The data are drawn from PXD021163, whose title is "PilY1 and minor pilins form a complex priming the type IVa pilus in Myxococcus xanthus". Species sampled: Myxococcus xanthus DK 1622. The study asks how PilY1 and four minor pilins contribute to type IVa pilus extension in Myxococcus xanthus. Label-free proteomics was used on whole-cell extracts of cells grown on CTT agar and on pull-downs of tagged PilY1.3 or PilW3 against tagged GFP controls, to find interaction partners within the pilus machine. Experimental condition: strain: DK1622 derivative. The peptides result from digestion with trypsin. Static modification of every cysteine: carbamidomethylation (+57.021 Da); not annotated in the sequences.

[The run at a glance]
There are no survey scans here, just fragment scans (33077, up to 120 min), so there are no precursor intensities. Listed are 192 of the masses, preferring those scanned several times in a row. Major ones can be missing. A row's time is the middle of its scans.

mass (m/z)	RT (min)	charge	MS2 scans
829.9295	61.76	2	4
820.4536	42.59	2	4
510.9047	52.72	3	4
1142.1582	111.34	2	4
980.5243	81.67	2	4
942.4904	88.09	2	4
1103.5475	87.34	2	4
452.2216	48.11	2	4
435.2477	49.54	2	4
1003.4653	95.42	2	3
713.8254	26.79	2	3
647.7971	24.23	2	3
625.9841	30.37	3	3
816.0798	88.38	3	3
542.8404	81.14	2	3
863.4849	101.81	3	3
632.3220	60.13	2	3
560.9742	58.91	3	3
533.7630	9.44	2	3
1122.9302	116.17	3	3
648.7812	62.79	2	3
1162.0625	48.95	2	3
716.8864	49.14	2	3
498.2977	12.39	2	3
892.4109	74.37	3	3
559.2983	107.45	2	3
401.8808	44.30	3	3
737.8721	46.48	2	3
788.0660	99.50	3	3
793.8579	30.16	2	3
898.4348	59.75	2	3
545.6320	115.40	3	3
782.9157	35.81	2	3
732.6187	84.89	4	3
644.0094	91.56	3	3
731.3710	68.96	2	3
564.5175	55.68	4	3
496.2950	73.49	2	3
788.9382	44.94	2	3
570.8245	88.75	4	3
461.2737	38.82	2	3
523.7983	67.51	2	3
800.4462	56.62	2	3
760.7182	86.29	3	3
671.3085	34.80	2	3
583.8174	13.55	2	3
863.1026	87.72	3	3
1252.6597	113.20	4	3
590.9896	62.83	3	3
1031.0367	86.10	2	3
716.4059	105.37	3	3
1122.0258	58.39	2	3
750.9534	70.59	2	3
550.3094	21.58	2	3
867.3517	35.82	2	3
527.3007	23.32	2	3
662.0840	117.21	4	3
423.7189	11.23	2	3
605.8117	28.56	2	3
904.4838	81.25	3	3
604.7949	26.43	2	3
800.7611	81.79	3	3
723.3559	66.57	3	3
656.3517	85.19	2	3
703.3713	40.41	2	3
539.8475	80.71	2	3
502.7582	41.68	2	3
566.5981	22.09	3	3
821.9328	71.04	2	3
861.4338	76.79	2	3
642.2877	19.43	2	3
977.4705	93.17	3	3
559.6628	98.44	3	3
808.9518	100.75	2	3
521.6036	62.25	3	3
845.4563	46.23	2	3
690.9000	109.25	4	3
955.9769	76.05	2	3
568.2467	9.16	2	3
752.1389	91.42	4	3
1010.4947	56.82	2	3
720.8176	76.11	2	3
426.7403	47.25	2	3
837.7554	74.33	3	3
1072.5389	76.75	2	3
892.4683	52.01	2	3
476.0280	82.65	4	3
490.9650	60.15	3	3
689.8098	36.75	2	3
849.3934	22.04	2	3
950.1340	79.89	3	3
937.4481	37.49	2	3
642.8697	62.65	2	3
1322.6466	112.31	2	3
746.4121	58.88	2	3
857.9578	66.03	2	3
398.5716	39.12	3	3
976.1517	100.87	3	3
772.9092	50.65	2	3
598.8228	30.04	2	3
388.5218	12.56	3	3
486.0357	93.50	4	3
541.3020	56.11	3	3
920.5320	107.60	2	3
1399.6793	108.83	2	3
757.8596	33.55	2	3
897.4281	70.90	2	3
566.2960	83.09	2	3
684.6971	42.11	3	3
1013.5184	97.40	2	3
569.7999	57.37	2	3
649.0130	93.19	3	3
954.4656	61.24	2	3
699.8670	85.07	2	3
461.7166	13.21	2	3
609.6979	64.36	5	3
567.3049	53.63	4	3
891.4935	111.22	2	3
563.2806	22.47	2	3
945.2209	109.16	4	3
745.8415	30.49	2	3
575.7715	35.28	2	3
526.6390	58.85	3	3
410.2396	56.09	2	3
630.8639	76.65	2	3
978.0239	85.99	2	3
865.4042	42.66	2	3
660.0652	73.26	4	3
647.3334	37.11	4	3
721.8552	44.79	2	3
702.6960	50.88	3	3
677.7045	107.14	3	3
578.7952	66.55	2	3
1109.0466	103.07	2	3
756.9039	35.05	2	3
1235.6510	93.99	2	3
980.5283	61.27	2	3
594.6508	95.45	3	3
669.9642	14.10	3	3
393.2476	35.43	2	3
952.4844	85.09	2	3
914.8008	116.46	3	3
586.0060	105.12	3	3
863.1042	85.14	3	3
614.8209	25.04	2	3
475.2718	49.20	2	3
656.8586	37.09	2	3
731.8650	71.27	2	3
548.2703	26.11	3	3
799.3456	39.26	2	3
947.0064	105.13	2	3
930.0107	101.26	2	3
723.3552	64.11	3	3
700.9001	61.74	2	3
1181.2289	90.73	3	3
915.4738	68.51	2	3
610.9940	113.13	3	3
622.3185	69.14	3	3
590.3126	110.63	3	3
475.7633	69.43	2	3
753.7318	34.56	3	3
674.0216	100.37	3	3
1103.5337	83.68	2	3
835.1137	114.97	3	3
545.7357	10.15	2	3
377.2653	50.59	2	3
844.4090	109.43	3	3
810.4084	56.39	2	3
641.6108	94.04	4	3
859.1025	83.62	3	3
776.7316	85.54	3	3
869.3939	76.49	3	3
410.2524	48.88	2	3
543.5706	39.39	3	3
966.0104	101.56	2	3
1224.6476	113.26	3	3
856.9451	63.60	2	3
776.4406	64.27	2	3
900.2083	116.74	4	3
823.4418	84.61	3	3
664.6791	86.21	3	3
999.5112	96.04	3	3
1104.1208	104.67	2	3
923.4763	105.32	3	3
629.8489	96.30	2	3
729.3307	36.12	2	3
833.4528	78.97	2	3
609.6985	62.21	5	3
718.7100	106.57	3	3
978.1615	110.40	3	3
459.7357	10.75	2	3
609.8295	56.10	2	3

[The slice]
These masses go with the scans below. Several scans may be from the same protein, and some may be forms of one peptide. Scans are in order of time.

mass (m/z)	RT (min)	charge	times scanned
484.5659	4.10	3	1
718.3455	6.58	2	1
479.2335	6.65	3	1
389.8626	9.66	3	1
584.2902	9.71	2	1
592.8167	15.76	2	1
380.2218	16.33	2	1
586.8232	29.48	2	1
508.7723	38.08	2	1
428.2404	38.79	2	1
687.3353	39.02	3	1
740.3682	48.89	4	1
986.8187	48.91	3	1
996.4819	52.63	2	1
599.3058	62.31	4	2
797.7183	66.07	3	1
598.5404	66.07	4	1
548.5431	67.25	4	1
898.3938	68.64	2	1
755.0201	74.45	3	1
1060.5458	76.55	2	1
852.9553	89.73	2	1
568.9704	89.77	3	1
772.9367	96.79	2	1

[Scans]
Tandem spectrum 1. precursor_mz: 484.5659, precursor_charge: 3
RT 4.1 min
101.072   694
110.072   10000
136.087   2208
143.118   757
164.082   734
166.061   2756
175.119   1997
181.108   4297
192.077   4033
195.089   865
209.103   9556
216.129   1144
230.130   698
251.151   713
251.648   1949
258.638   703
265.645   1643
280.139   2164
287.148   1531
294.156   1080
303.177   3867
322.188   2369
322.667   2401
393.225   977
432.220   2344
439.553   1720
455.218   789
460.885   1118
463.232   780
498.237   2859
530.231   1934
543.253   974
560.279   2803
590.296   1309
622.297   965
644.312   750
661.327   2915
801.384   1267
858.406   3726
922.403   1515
Sequence: AHALHGGM(+15.99)TQEQR
Confidence in the match: secure, 99%
Assignments: 110.072 [Imm-H] | 209.103 [b2] | 181.108 [a2] | 303.177 [y2] | 858.406 [y8-CH4SO] | 661.327 [y5] | 498.237 [y9-CH4SO++] | 560.279 [y4] | 322.667 [b7++] | 322.188 [internal HAL] | 432.220 [y3] | 280.139 [b3] | 175.119 [y1] | 530.231 [y9++] | 265.645 [b5++] | 922.403 [y8] | 590.296 [y11-CH4SO++] | 801.384 [y7-CH4SO] | 460.885 [y12+++] | 294.156 [b6++] | 393.225 [b4] | 543.253 [y4-NH3] | 622.297 [y11++] | 195.089 [internal HG] | 463.232 [precursor-CH4SO+++] | 251.151 [internal LH] | 101.072 [Imm-Q]

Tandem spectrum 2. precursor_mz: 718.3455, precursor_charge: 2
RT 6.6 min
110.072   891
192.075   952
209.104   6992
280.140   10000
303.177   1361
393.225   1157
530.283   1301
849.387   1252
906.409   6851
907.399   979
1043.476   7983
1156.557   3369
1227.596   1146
Compared with scan 1, the neutral mass is about 16.00 Da lighter. Recurring here: that scan's b2, b3, b4 and y2. Moved by the same mass: that scan's y8 to 906.409.
Sequence: AHALHGGMTQEQR
Confidence in the match: secure, 99%
Assignments: 280.140 [b3] | 1043.476 [y9] | 209.104 [b2] | 906.409 [y8] | 1156.557 [y10] | 303.177 [y2] | 530.283 [b5] | 849.387 [y7] | 393.225 [b4] | 1227.596 [y11] | 110.072 [Imm-H]

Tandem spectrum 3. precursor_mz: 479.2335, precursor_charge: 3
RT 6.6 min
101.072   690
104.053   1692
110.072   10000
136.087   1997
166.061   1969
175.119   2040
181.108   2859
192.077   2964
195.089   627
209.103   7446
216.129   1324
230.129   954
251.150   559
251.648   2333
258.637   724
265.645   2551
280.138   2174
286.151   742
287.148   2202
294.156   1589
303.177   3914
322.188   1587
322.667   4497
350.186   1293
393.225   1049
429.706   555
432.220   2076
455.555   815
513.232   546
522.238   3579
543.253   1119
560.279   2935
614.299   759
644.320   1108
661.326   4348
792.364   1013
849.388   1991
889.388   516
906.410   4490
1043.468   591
The same neutral mass as scan 2, in a different charge state and at about the same time. Recurring here: scan 2's b2, b3, b4, y2, y7, y8 and y9.
Sequence: AHALHGGMTQEQR
Confidence in the match: secure, 99%
Assignments: 110.072 [Imm-H] | 209.103 [b2] | 322.667 [b7++] | 906.410 [y8] | 661.326 [y5] | 303.177 [y2] | 522.238 [y9++] | 560.279 [y4] | 181.108 [a2] | 265.645 [b5++] | 280.138 [b3] | 432.220 [y3] | 175.119 [y1] | 849.388 [y7] | 104.053 [Imm-M] | 294.156 [b6++] | 322.188 [internal HAL] | 543.253 [y4-NH3] | 393.225 [b4] | 792.364 [y6] | 455.555 [y12+++] | 614.299 [y11++] | 286.151 [y2-NH3] | 101.072 [Imm-Q] | 195.089 [internal HG] | 1043.468 [y9] | 251.150 [internal LH] | 429.706 [b9-H2O++] | 513.232 [y9-H2O++] | 889.388 [y8-NH3]

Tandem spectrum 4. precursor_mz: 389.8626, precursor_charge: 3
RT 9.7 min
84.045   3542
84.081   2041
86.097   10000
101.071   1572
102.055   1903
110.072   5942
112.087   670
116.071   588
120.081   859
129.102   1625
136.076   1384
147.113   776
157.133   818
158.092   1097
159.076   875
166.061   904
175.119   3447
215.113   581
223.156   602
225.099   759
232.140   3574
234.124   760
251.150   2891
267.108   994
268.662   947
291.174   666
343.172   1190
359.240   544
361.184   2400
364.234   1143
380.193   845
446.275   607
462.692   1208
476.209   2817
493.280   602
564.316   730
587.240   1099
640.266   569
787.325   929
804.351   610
Sequence: LLHEAQDEGR
Confidence in the match: probable, 95%
Assignments: 86.097 [Imm-L/I] | 110.072 [Imm-H] | 232.140 [y2] | 84.045 [Imm-E-H2O] | 175.119 [y1] | 251.150 [internal LH] | 476.209 [y4] | 361.184 [y3] | 102.055 [Imm-E] | 101.071 [Imm-Q] | 462.692 [y8-NH3++] | 343.172 [y3-H2O] | 364.234 [b3] | 587.240 [y5-NH3] | 158.092 [y1-NH3] | 267.108 [internal HE] | 787.325 [y7-NH3] | 380.193 [internal LHE] | 564.316 [b5] | 112.087 [Imm-R-NH3] | 804.351 [y7] | 493.280 [b4] | 223.156 [internal LH-CO] | 215.113 [y2-NH3]

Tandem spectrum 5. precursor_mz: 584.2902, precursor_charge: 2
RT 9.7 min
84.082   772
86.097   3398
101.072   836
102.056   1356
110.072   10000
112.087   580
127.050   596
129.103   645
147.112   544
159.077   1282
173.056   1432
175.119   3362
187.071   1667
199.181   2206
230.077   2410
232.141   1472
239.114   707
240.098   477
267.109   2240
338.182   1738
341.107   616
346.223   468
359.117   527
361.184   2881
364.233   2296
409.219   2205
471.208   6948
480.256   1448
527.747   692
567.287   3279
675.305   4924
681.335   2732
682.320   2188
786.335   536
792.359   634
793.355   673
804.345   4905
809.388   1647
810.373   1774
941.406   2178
Same neutral mass as scan 4, at another charge and at about the same time. The peaks in common include scan 4's b3, y1, y2, y3 and y7.
Sequence: LLHEAQDEGR
Confidence in the match: secure, 99%
Assignments: 110.072 [Imm-H] | 471.208 [y8++] | 675.305 [y6] | 804.345 [y7] | 86.097 [Imm-L/I] | 175.119 [y1] | 361.184 [y3] | 364.233 [b3] | 267.109 [internal HE] | 199.181 [a2] | 941.406 [y8] | 187.071 [internal EG] | 232.141 [y2] | 102.056 [Imm-E] | 159.077 [internal EG-CO] | 101.072 [Imm-Q] | 239.114 [internal HE-CO] | 527.747 [y9++] | 112.087 [Imm-R-NH3] | 786.335 [y7-H2O] | 346.223 [b3-H2O]

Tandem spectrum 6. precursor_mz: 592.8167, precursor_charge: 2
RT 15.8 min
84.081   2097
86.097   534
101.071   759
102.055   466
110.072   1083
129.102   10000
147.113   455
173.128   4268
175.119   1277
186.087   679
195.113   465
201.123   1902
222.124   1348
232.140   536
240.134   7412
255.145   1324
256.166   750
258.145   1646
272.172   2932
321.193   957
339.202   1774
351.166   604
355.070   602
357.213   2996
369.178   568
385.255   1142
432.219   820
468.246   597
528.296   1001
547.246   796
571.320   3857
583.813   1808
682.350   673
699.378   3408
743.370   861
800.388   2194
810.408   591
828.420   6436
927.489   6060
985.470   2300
Sequence: EKVEQGEIPR
Confidence in the match: secure, 99%
Assignments: 240.134 [b2-H2O] | 828.420 [y7] | 927.489 [y8] | 571.320 [y5] | 699.378 [y6] | 357.213 [b3] | 272.172 [y2] | 84.081 [Imm-K-NH3] | 583.813 [precursor-H2O++] | 339.202 [b3-H2O] | 258.145 [b2] | 255.145 [y2-NH3] | 175.119 [y1] | 385.255 [y3] | 528.296 [y9++] | 101.071 [Imm-Q] | 186.087 [internal QG] | 682.350 [y6-NH3] | 468.246 [b4-H2O] | 810.408 [y7-H2O] | 86.097 [Imm-L/I] | 102.055 [a1]
Apparently also in the isolation window: TVGQGPVDAEGR, 2+, precursor 593.30. Ions: 201.123 [b2] | 232.140 [y2] | 432.219 [y4] | 547.246 [y5] | 743.370 [y7] | 800.388 [y8] | 985.470 [y10]

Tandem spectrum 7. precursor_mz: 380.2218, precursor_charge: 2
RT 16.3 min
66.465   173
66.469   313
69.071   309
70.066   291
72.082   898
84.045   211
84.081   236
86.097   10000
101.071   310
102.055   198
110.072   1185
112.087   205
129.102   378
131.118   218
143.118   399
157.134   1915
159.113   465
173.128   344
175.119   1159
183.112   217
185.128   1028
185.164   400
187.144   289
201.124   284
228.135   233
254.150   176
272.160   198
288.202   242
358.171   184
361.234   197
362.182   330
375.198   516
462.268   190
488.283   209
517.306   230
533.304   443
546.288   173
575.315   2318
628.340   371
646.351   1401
Sequence: IASIAER
Confidence in the match: secure, 99%
Assignments: 86.097 [Imm-L/I] | 575.315 [y5] | 157.134 [a2] | 646.351 [y6] | 175.119 [y1] | 185.128 [b2] | 375.198 [y3] | 628.340 [y6-H2O] | 173.128 [internal SI-CO] | 201.124 [internal SI] | 183.112 [internal SI-H2O] | 84.045 [Imm-E-H2O] | 488.283 [y4] | 112.087 [Imm-R-NH3] | 102.055 [Imm-E] | 272.160 [b3] | 358.171 [y3-NH3] | 254.150 [b3-H2O]

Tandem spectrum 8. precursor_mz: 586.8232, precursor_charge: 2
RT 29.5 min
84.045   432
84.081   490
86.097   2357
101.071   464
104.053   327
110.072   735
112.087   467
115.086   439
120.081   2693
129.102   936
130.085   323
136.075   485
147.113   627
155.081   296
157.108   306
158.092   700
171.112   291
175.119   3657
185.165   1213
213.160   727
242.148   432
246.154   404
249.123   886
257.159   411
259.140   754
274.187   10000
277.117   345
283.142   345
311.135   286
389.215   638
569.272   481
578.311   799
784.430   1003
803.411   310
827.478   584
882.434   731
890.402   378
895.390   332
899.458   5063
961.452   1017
Sequence: RGTLQLDDVR
Confidence in the match: probable, 90%
Assignments: 274.187 [y2] | 899.458 [b8] | 175.119 [y1] | 86.097 [Imm-L/I] | 784.430 [b7] | 578.311 [precursor-NH3++] | 882.434 [b8-NH3] | 158.092 [y1-NH3] | 389.215 [y3] | 112.087 [Imm-R-NH3] | 101.071 [Imm-Q] | 84.045 [Imm-Q-NH3] | 242.148 [internal LQ] | 257.159 [y2-NH3] | 157.108 [y1-H2O]

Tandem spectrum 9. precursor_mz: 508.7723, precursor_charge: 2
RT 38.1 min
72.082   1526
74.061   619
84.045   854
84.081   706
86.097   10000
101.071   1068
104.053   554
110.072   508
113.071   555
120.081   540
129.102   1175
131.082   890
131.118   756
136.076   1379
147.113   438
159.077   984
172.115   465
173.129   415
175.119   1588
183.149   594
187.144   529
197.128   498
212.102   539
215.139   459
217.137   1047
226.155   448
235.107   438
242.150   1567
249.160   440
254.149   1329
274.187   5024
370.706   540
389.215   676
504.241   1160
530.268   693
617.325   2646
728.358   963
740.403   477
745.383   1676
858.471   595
Relative to scan 8, this peptide measures about 156.10 Da lighter. Recurring here: scan 8's y1, y2 and y3.
Sequence: GTLQLDDVR
Confidence in the match: secure, 99%
Assignments: 86.097 [Imm-L/I] | 274.187 [y2] | 617.325 [y5] | 745.383 [y6] | 175.119 [y1] | 242.150 [internal LQ] | 72.082 [Imm-V] | 254.149 [b3-H2O] | 504.241 [y4] | 101.071 [Imm-Q] | 159.077 [b2] | 728.358 [y6-NH3] | 131.082 [a2] | 84.045 [Imm-Q-NH3] | 389.215 [y3] | 74.061 [Imm-T] | 858.471 [y7] | 187.144 [internal TL-CO] | 197.128 [internal TL-H2O] | 215.139 [internal TL]

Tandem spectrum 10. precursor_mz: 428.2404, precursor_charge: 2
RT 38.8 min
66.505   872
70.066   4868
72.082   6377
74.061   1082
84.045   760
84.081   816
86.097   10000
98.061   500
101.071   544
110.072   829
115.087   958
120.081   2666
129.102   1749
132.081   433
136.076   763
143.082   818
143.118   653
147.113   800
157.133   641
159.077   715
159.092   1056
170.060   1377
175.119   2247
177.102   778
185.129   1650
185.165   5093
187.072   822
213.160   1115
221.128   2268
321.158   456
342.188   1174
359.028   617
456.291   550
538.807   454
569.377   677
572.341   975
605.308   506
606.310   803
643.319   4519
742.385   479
Sequence: LVSAFYR
Confidence in the match: probable, 90%
Assignments: 86.097 [Imm-L/I] | 72.082 [Imm-V] | 185.165 [a2] | 643.319 [y5] | 120.081 [Imm-F] | 175.119 [y1] | 213.160 [b2] | 136.076 [Imm-Y] | 159.077 [internal SA] | 742.385 [y6] | 321.158 [y2-NH3]

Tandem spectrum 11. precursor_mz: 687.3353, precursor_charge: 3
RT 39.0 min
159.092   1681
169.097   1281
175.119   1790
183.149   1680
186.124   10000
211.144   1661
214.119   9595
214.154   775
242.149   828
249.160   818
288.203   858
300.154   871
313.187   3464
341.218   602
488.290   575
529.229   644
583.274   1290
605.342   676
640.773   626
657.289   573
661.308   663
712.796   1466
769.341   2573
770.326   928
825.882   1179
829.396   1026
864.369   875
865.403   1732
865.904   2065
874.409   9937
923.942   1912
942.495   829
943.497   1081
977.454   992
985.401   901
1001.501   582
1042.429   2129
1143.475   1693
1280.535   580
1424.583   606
Sequence: NVVPLLGSHTGPCAQGCHR
Confidence in the match: secure, 99%
Assignments: 186.124 [a2] | 874.409 [y16++] | 214.119 [b2] | 313.187 [b3] | 769.341 [y14++] | 1042.429 [y9] | 865.904 [b17-H2O++] | 923.942 [y17++] | 175.119 [y1] | 865.403 [y16-H2O++] | 1143.475 [y10] | 183.149 [internal PL-CO] | 211.144 [internal PL] | 712.796 [y13++] | 583.274 [y16+++] | 825.882 [y15++] | 985.401 [y8] | 605.342 [internal PLLGSH] | 529.229 [y4] | 640.773 [y11++] | 1424.583 [y13] | 1280.535 [y11] | 657.289 [y5]

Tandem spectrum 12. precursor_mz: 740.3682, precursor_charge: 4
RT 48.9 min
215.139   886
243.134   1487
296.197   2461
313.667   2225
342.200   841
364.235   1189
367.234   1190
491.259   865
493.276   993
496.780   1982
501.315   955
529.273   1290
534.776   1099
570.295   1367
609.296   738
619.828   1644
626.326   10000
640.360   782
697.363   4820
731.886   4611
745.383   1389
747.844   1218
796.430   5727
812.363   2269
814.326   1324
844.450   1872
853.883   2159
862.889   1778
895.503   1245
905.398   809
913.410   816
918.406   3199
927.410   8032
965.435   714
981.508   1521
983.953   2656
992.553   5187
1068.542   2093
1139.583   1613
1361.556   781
Sequence: LLHEAQDEGRDTEETEIPVVAPPQER
Confidence in the match: probable, 90%
Assignments: 626.326 [y5] | 927.410 [b16++] | 796.430 [y7] | 992.553 [y9] | 697.363 [y6] | 918.406 [b16-H2O++] | 983.953 [b17++] | 296.197 [internal PVV] | 812.363 [b14++] | 313.667 [y5++] | 853.883 [b15-H2O++] | 496.780 [y9++] | 862.889 [b15++] | 529.273 [y4] | 895.503 [y8] | 747.844 [b13++] | 367.234 [internal PVVA] | 364.235 [b3] | 493.276 [b4] | 609.296 [y5-NH3]
Apparently also in the isolation window: ELVASHVEDALAAR, 2+, precursor 740.89. Ions: 243.134 [b2] | 342.200 [b3] | 501.315 [y5] | 745.383 [y7] | 844.450 [y8] | 981.508 [y9] | 1068.542 [y10] | 1139.583 [y11]

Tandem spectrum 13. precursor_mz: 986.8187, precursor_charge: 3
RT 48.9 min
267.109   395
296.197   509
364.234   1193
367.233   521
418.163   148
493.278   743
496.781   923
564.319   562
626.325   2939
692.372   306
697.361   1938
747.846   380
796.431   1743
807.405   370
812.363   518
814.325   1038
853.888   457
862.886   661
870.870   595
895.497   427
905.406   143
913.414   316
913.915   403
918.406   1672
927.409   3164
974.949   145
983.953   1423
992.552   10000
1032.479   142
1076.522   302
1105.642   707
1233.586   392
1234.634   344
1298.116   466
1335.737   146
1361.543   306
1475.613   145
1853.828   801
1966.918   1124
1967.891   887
Same neutral mass as scan 12, at another charge and at about the same time. The peaks in common include that scan's b16++, b17++, y5, y6, y7, y8, y9 and y9++.
Sequence: LLHEAQDEGRDTEETEIPVVAPPQER
Confidence in the match: secure, 99%
Assignments: 992.552 [y9] | 927.409 [b16++] | 626.325 [y5] | 697.361 [y6] | 796.431 [y7] | 918.406 [b16-H2O++] | 983.953 [b17++] | 364.234 [b3] | 1966.918 [b17] | 496.781 [y9++] | 1853.828 [b16] | 493.278 [b4] | 1105.642 [y10] | 862.886 [b15++] | 564.319 [b5] | 367.233 [internal PVVA] | 812.363 [b14++] | 296.197 [internal PVV] | 1298.116 [y23++] | 853.888 [b15-H2O++] | 895.497 [y8] | 267.109 [internal HE] | 1233.586 [y22++] | 747.846 [b13++] | 807.405 [b7] | 692.372 [b6] | 1076.522 [y19++] | 1335.737 [y12] | 974.949 [b17-H2O++] | 1032.479 [b18++]

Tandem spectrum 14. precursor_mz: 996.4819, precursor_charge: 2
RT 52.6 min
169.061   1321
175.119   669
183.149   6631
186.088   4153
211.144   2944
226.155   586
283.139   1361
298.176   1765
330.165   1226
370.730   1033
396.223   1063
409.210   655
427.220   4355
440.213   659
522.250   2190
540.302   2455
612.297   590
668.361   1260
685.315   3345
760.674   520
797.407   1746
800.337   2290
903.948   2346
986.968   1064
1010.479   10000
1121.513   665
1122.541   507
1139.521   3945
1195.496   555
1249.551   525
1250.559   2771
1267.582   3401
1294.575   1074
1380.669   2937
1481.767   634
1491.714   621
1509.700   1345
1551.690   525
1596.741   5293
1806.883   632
Sequence: GQPISEIQEPIDYGSSSGK
Confidence in the match: secure, 99%
Assignments: 1010.479 [y10] | 183.149 [internal PI-CO] | 1596.741 [y15] | 427.220 [internal PISE] | 186.088 [b2] | 1139.521 [y11] | 1267.582 [y12] | 685.315 [y7] | 211.144 [internal PI] | 1380.669 [y13] | 1250.559 [y12-NH3] | 540.302 [internal PISEI] | 903.948 [y17++] | 800.337 [y8] | 522.250 [y6] | 298.176 [internal PIS] | 283.139 [b3] | 1509.700 [y14] | 169.061 [b2-NH3] | 668.361 [internal PISEIQ] | 330.165 [internal ISE] | 396.223 [b4] | 1121.513 [y11-H2O] | 1806.883 [y17] | 1491.714 [y14-H2O] | 612.297 [b6] | 1249.551 [y12-H2O]

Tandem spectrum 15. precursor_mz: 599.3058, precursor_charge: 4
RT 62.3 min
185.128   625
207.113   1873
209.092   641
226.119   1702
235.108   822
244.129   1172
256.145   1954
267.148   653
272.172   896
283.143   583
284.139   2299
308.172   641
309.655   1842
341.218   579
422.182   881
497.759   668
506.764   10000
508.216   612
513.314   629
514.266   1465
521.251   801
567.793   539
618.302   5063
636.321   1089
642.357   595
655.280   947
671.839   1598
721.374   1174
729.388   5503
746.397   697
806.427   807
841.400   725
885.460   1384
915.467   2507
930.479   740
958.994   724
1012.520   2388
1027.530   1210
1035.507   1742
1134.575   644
Sequence: DKSFFGTGLVAHVSMAKPVCSR
Confidence in the match: secure, 99%
Assignments: 618.302 [y5] | 309.655 [y5++] | 1035.507 [y9] | 226.119 [b2-H2O] | 671.839 [y12++] | 885.460 [y17++] | 721.374 [y13++] | 244.129 [b2] | 636.321 [y11++] | 422.182 [y3] | 806.427 [y15++] | 521.251 [y4] | 958.994 [y18++] | 746.397 [y6] | 1134.575 [y10] | 308.172 [internal VAH] | 341.218 [internal GLVA] | 567.793 [y10++]
Apparently also in the isolation window: ALPWSEQLPR, 2+, precursor 598.82. Ions: 185.128 [b2] | 272.172 [y2] | 513.314 [y4] | 642.357 [y5] | 729.388 [y6] | 915.467 [y7] | 1012.520 [y8]

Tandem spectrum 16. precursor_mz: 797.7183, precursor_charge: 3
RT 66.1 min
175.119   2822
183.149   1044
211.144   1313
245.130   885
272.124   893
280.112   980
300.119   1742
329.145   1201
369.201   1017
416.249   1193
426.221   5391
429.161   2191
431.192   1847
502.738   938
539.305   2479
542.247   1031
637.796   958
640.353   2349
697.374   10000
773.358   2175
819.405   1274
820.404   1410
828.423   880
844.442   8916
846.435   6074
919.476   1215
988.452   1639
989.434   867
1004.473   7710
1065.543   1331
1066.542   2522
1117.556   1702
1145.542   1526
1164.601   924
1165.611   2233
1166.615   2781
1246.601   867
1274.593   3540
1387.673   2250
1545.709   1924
Sequence: KVTSPFGEPSDELCFGTLGGHR
Confidence in the match: secure, 99%
Assignments: 697.374 [y7] | 844.442 [y8] | 1004.473 [y9] | 846.435 [b8] | 426.221 [y4] | 1274.593 [b12] | 175.119 [y1] | 539.305 [y5] | 640.353 [y6] | 1387.673 [b13] | 429.161 [internal EPSD] | 773.358 [y14++] | 1545.709 [y14] | 431.192 [internal PFGE] | 300.119 [internal PSD] | 1117.556 [y10] | 988.452 [y18++] | 1145.542 [b11] | 211.144 [b2-NH3] | 416.249 [b4] | 542.247 [internal PSDEL] | 369.201 [y3] | 637.796 [b12++] | 502.738 [y9++] | 245.130 [internal PF] | 828.423 [b8-H2O] | 1246.601 [y11]

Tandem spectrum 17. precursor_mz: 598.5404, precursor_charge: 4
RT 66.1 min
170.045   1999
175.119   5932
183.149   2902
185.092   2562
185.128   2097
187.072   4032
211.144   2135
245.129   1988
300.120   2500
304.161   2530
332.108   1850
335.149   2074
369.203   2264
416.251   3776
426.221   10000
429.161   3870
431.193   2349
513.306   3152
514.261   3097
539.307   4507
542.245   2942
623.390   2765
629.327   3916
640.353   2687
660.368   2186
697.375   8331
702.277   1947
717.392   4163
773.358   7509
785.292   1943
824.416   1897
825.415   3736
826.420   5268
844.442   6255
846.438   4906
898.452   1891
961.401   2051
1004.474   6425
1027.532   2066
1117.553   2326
The same neutral mass as scan 16, in a different charge state and at about the same time. Recurring here: that scan's y4, y5, y6, y7, y8, y9, y10 and y14++.
Sequence: KVTSPFGEPSDELCFGTLGGHR
Confidence in the match: secure, 99%
Assignments: 426.221 [y4] | 697.375 [y7] | 773.358 [y14++] | 1004.474 [y9] | 844.442 [y8] | 175.119 [y1] | 846.438 [b8] | 539.307 [y5] | 717.392 [b7] | 187.072 [internal GE] | 429.161 [internal EPSD] | 416.251 [b4] | 513.306 [b5] | 542.245 [internal PSDEL] | 640.353 [y6] | 185.092 [internal SP] | 300.120 [internal PSD] | 431.193 [internal PFGE] | 1117.553 [y10] | 369.203 [y3] | 660.368 [b6] | 211.144 [b2-NH3] | 245.129 [internal PF] | 702.277 [internal PSDELC] | 332.108 [internal SDE]

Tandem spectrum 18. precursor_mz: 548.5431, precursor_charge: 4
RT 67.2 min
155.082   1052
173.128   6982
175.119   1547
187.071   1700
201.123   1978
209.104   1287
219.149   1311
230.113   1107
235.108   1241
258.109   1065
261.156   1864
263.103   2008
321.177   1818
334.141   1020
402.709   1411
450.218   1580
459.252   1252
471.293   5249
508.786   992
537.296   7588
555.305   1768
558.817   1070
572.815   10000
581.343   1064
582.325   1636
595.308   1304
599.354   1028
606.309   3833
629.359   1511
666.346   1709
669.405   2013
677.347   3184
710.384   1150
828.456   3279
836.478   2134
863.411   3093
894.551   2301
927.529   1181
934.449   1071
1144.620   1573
Sequence: HAGVRPADLVGAIAGEAGVESSK
Confidence in the match: secure, 99%
Assignments: 572.815 [b12++] | 537.296 [b11++] | 606.309 [y6] | 677.347 [y7] | 863.411 [y9] | 321.177 [y3] | 187.071 [internal AD] | 450.218 [y4] | 1144.620 [b12] | 629.359 [b13++] | 402.709 [b8++] | 209.104 [b2] | 459.252 [b9++] | 934.449 [y10] | 258.109 [internal AGE] | 508.786 [b10++]
Apparently also in the isolation window: SIGPYSLVTQQPLGGK, 3+, precursor 548.97. Ions: 201.123 [b2] | 261.156 [y3] | 471.293 [y5] | 599.354 [y6] | 828.456 [y8] | 927.529 [y9]

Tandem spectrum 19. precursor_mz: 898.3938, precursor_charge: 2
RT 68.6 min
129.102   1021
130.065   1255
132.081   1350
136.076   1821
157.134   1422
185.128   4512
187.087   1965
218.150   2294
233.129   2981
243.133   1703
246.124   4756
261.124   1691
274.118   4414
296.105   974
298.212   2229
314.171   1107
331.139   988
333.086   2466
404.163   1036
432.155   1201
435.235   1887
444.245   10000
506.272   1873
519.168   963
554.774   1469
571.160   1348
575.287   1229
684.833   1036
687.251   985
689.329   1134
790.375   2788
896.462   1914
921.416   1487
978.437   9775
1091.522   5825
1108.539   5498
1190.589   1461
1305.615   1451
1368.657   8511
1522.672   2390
Sequence: SWGCDVIGMTNMPEAK
Confidence in the match: secure, 99%
Assignments: 444.245 [y4] | 978.437 [y9] | 1091.522 [y10] | 246.124 [a2] | 274.118 [b2] | 790.375 [y7] | 333.086 [internal GCD] | 1522.672 [y14] | 218.150 [y2] | 921.416 [y8] | 1190.589 [y11] | 1305.615 [y12] | 575.287 [y5] | 432.155 [internal GCDV] | 689.329 [y6] | 404.163 [internal GMTN] | 129.102 [y1-H2O] | 331.139 [b3] | 687.251 [b6-H2O] | 519.168 [internal WGCD]
Apparently also in the isolation window: LAIEPYPDQYVAPYR, 2+, precursor 897.96. Ions: 185.128 [b2] | 298.212 [b3] | 435.235 [y3] | 506.272 [y4] | 896.462 [y7] | 1108.539 [y9] | 1368.657 [y11]

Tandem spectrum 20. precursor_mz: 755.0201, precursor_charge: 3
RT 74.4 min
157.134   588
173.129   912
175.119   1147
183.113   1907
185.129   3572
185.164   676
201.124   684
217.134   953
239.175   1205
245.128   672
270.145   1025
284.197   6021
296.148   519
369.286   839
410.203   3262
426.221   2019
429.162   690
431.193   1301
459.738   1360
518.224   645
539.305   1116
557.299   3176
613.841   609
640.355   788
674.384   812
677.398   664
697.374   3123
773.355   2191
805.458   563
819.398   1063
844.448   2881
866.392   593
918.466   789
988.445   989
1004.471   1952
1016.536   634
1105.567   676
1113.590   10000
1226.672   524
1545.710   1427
Relative to scan 17, the neutral mass is about 128.09 Da lighter. The peaks in common include that scan's y1, y4, y5, y6, y7, y8, y9 and y14++.
Sequence: VTSPFGEPSDELCFGTLGGHR
Confidence in the match: secure, 99%
Assignments: 697.374 [y7] | 844.448 [y8] | 773.355 [y14++] | 426.221 [y4] | 1004.471 [y9] | 183.113 [b2-H2O] | 1545.710 [y14] | 431.193 [internal PFGE] | 175.119 [y1] | 539.305 [y5] | 270.145 [b3-H2O] | 988.445 [y18++] | 173.129 [a2] | 640.355 [y6] | 429.162 [internal EPSD] | 201.124 [b2] | 866.392 [y16++]
Apparently also in the isolation window: IAVIPGDGIGIEVTR, 2+, precursor 755.44. Ions: 185.129 [b2] | 284.197 [b3] | 674.384 [y6] | 1016.536 [y10] | 1113.590 [y11] | 1226.672 [y12]

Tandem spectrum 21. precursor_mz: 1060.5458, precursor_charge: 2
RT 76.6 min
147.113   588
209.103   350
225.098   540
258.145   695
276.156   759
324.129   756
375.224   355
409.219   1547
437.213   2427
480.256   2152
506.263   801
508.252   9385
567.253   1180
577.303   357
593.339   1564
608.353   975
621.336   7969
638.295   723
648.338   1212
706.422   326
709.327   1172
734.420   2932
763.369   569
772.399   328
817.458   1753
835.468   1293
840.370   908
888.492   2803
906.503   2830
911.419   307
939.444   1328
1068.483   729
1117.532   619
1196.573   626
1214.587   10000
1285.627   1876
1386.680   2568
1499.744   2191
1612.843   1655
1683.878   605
Sequence: ALDHAIITAPPAWDAAMVEK
Confidence in the match: secure, 99%
Assignments: 1214.587 [y11] | 508.252 [b5] | 621.336 [b6] | 734.420 [b7] | 906.503 [b9] | 888.492 [b9-H2O] | 1386.680 [y13] | 437.213 [b4] | 1499.744 [y14] | 480.256 [a5] | 1285.627 [y12] | 817.458 [b8-H2O] | 1612.843 [y15] | 593.339 [a6] | 409.219 [a4] | 835.468 [b8] | 648.338 [y6] | 567.253 [internal PPAWD] | 506.263 [y4] | 276.156 [y2] | 324.129 [internal DHA] | 638.295 [internal PPAWDA] | 258.145 [y2-H2O] | 1196.573 [y11-H2O] | 1117.532 [y10] | 1683.878 [y16] | 147.113 [y1] | 763.369 [y7] | 577.303 [y5] | 375.224 [y3] | 209.103 [internal HA] | 772.399 [b15++] | 706.422 [a7]

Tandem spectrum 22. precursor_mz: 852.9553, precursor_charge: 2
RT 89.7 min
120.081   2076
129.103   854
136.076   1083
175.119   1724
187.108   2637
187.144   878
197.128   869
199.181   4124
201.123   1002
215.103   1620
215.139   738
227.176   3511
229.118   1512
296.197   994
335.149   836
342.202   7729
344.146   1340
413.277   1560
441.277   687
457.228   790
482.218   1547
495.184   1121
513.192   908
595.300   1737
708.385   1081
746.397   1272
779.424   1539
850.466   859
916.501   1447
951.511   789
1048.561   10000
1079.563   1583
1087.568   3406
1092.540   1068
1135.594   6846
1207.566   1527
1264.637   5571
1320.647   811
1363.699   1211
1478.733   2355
Sequence: LLDVESPTAAIIFCR
Confidence in the match: secure, 99%
Assignments: 1048.561 [y9] | 342.202 [b3] | 1135.594 [y10] | 1264.637 [y11] | 199.181 [a2] | 227.176 [b2] | 187.108 [internal DV-CO] | 1478.733 [y13] | 120.081 [Imm-F] | 595.300 [y4] | 175.119 [y1] | 215.103 [internal DV] | 482.218 [y3] | 779.424 [y6] | 229.118 [internal LD] | 344.146 [internal DVE] | 1363.699 [y12] | 708.385 [y5] | 201.123 [internal LD-CO] | 850.466 [y7] | 335.149 [y2] | 457.228 [internal LDVE] | 951.511 [y8]

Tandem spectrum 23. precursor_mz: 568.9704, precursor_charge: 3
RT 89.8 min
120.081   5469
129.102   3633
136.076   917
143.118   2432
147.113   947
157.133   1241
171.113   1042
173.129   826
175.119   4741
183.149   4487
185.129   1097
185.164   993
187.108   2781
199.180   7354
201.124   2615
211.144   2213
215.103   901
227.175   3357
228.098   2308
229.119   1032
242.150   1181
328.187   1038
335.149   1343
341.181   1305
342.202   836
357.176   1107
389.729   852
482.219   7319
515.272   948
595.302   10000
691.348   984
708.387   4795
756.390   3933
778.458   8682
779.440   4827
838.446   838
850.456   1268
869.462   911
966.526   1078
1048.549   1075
Same neutral mass as scan 22, in a different charge state and at about the same time. The peaks in common include scan 22's b3, y1, y2, y3, y4, y5, y7 and y9.
Sequence: LLDVESPTAAIIFCR
Confidence in the match: secure, 99%
Assignments: 595.302 [y4] | 199.180 [a2] | 482.219 [y3] | 120.081 [Imm-F] | 708.387 [y5] | 175.119 [y1] | 227.175 [b2] | 187.108 [internal DV-CO] | 201.124 [internal LD-CO] | 335.149 [y2] | 341.181 [internal PTAA] | 850.456 [y7] | 157.133 [internal AI-CO] | 357.176 [internal SPTA] | 185.129 [internal AI] | 1048.549 [y9] | 328.187 [internal LDV] | 229.119 [internal LD] | 215.103 [internal DV] | 342.202 [b3]

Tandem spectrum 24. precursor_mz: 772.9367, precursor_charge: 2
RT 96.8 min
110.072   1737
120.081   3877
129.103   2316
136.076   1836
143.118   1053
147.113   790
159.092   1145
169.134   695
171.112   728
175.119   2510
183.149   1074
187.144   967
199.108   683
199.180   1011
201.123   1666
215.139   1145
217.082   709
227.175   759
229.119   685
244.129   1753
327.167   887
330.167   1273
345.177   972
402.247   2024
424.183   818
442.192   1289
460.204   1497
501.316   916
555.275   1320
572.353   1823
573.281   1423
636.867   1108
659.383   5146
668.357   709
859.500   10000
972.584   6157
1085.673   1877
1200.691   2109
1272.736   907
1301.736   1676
Sequence: SGVTDLLSLSAVGGLR
Confidence in the match: secure, 99%
Assignments: 859.500 [y9] | 972.584 [y10] | 659.383 [y7] | 175.119 [y1] | 1200.691 [y12] | 402.247 [y4] | 1085.673 [y11] | 572.353 [y6] | 244.129 [b3] | 1301.736 [y13] | 201.123 [internal VT] | 460.204 [b5] | 555.275 [b6-H2O] | 442.192 [b5-H2O] | 330.167 [internal TDL] | 143.118 [internal AV-CO] | 199.180 [internal LL-CO] | 345.177 [b4] | 501.316 [y5] | 327.167 [b4-H2O] | 227.175 [internal LL] | 171.112 [internal AV] | 217.082 [internal TD] | 668.357 [b7-H2O] | 229.119 [internal DL]

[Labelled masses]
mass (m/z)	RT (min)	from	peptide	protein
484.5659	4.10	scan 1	AHALHGGM(+15.99)TQEQR	deaD
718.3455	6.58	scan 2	AHALHGGMTQEQR	deaD
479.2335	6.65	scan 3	AHALHGGMTQEQR	deaD
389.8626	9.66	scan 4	LLHEAQDEGR	deaD
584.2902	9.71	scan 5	LLHEAQDEGR	deaD
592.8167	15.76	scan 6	EKVEQGEIPR	deaD
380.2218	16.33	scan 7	IASIAER	deaD
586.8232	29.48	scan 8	RGTLQLDDVR	deaD
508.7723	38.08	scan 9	GTLQLDDVR	deaD
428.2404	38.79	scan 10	LVSAFYR	HAMP domain protein (Q1D3P3)
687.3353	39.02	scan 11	NVVPLLGSHTGPCAQGCHR	mtaP
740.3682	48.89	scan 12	LLHEAQDEGRDTEETEIPVVAPPQER	deaD
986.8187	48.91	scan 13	LLHEAQDEGRDTEETEIPVVAPPQER	deaD
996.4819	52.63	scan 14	GQPISEIQEPIDYGSSSGK	HAMP domain protein (Q1D3P3)
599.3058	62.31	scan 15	DKSFFGTGLVAHVSMAKPVCSR	mtaP
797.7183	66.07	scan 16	KVTSPFGEPSDELCFGTLGGHR	mtaP
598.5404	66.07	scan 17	KVTSPFGEPSDELCFGTLGGHR	mtaP
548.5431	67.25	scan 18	HAGVRPADLVGAIAGEAGVESSK	deaD
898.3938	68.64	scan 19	SWGCDVIGMTNMPEAK	mtaP
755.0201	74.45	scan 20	VTSPFGEPSDELCFGTLGGHR	mtaP
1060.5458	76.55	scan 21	ALDHAIITAPPAWDAAMVEK	mtaP
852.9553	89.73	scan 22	LLDVESPTAAIIFCR	deaD
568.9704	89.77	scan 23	LLDVESPTAAIIFCR	deaD
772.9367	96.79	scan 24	SGVTDLLSLSAVGGLR	mtaP

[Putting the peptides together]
- Scans 1, 2, 3, 4, 5, 6, 7, 8, 9, 12, 13, 18, 22 and 23: 9 peptides of DEAD-box ATP-dependent RNA helicase RhpA (deaD, Q1D5I0). These scans cover residues 182-191, 234-240, 253-262, 282-296, 315-327, 469-494 and 536-558 of its 602 residues.
- Scans 10 and 14: 2 peptides of HAMP domain protein (MXAN_4562, Q1D3P3). These scans cover residues 202-227 of its 591 residues.
- Scans 11, 15, 16, 17, 19, 20, 21 and 24: 7 peptides of S-methyl-5'-thioadenosine phosphorylase (mtaP, Q1CYL3). These scans cover residues 30-51, 81-96, 118-139, 180-195 and 245-283 of its 294 residues.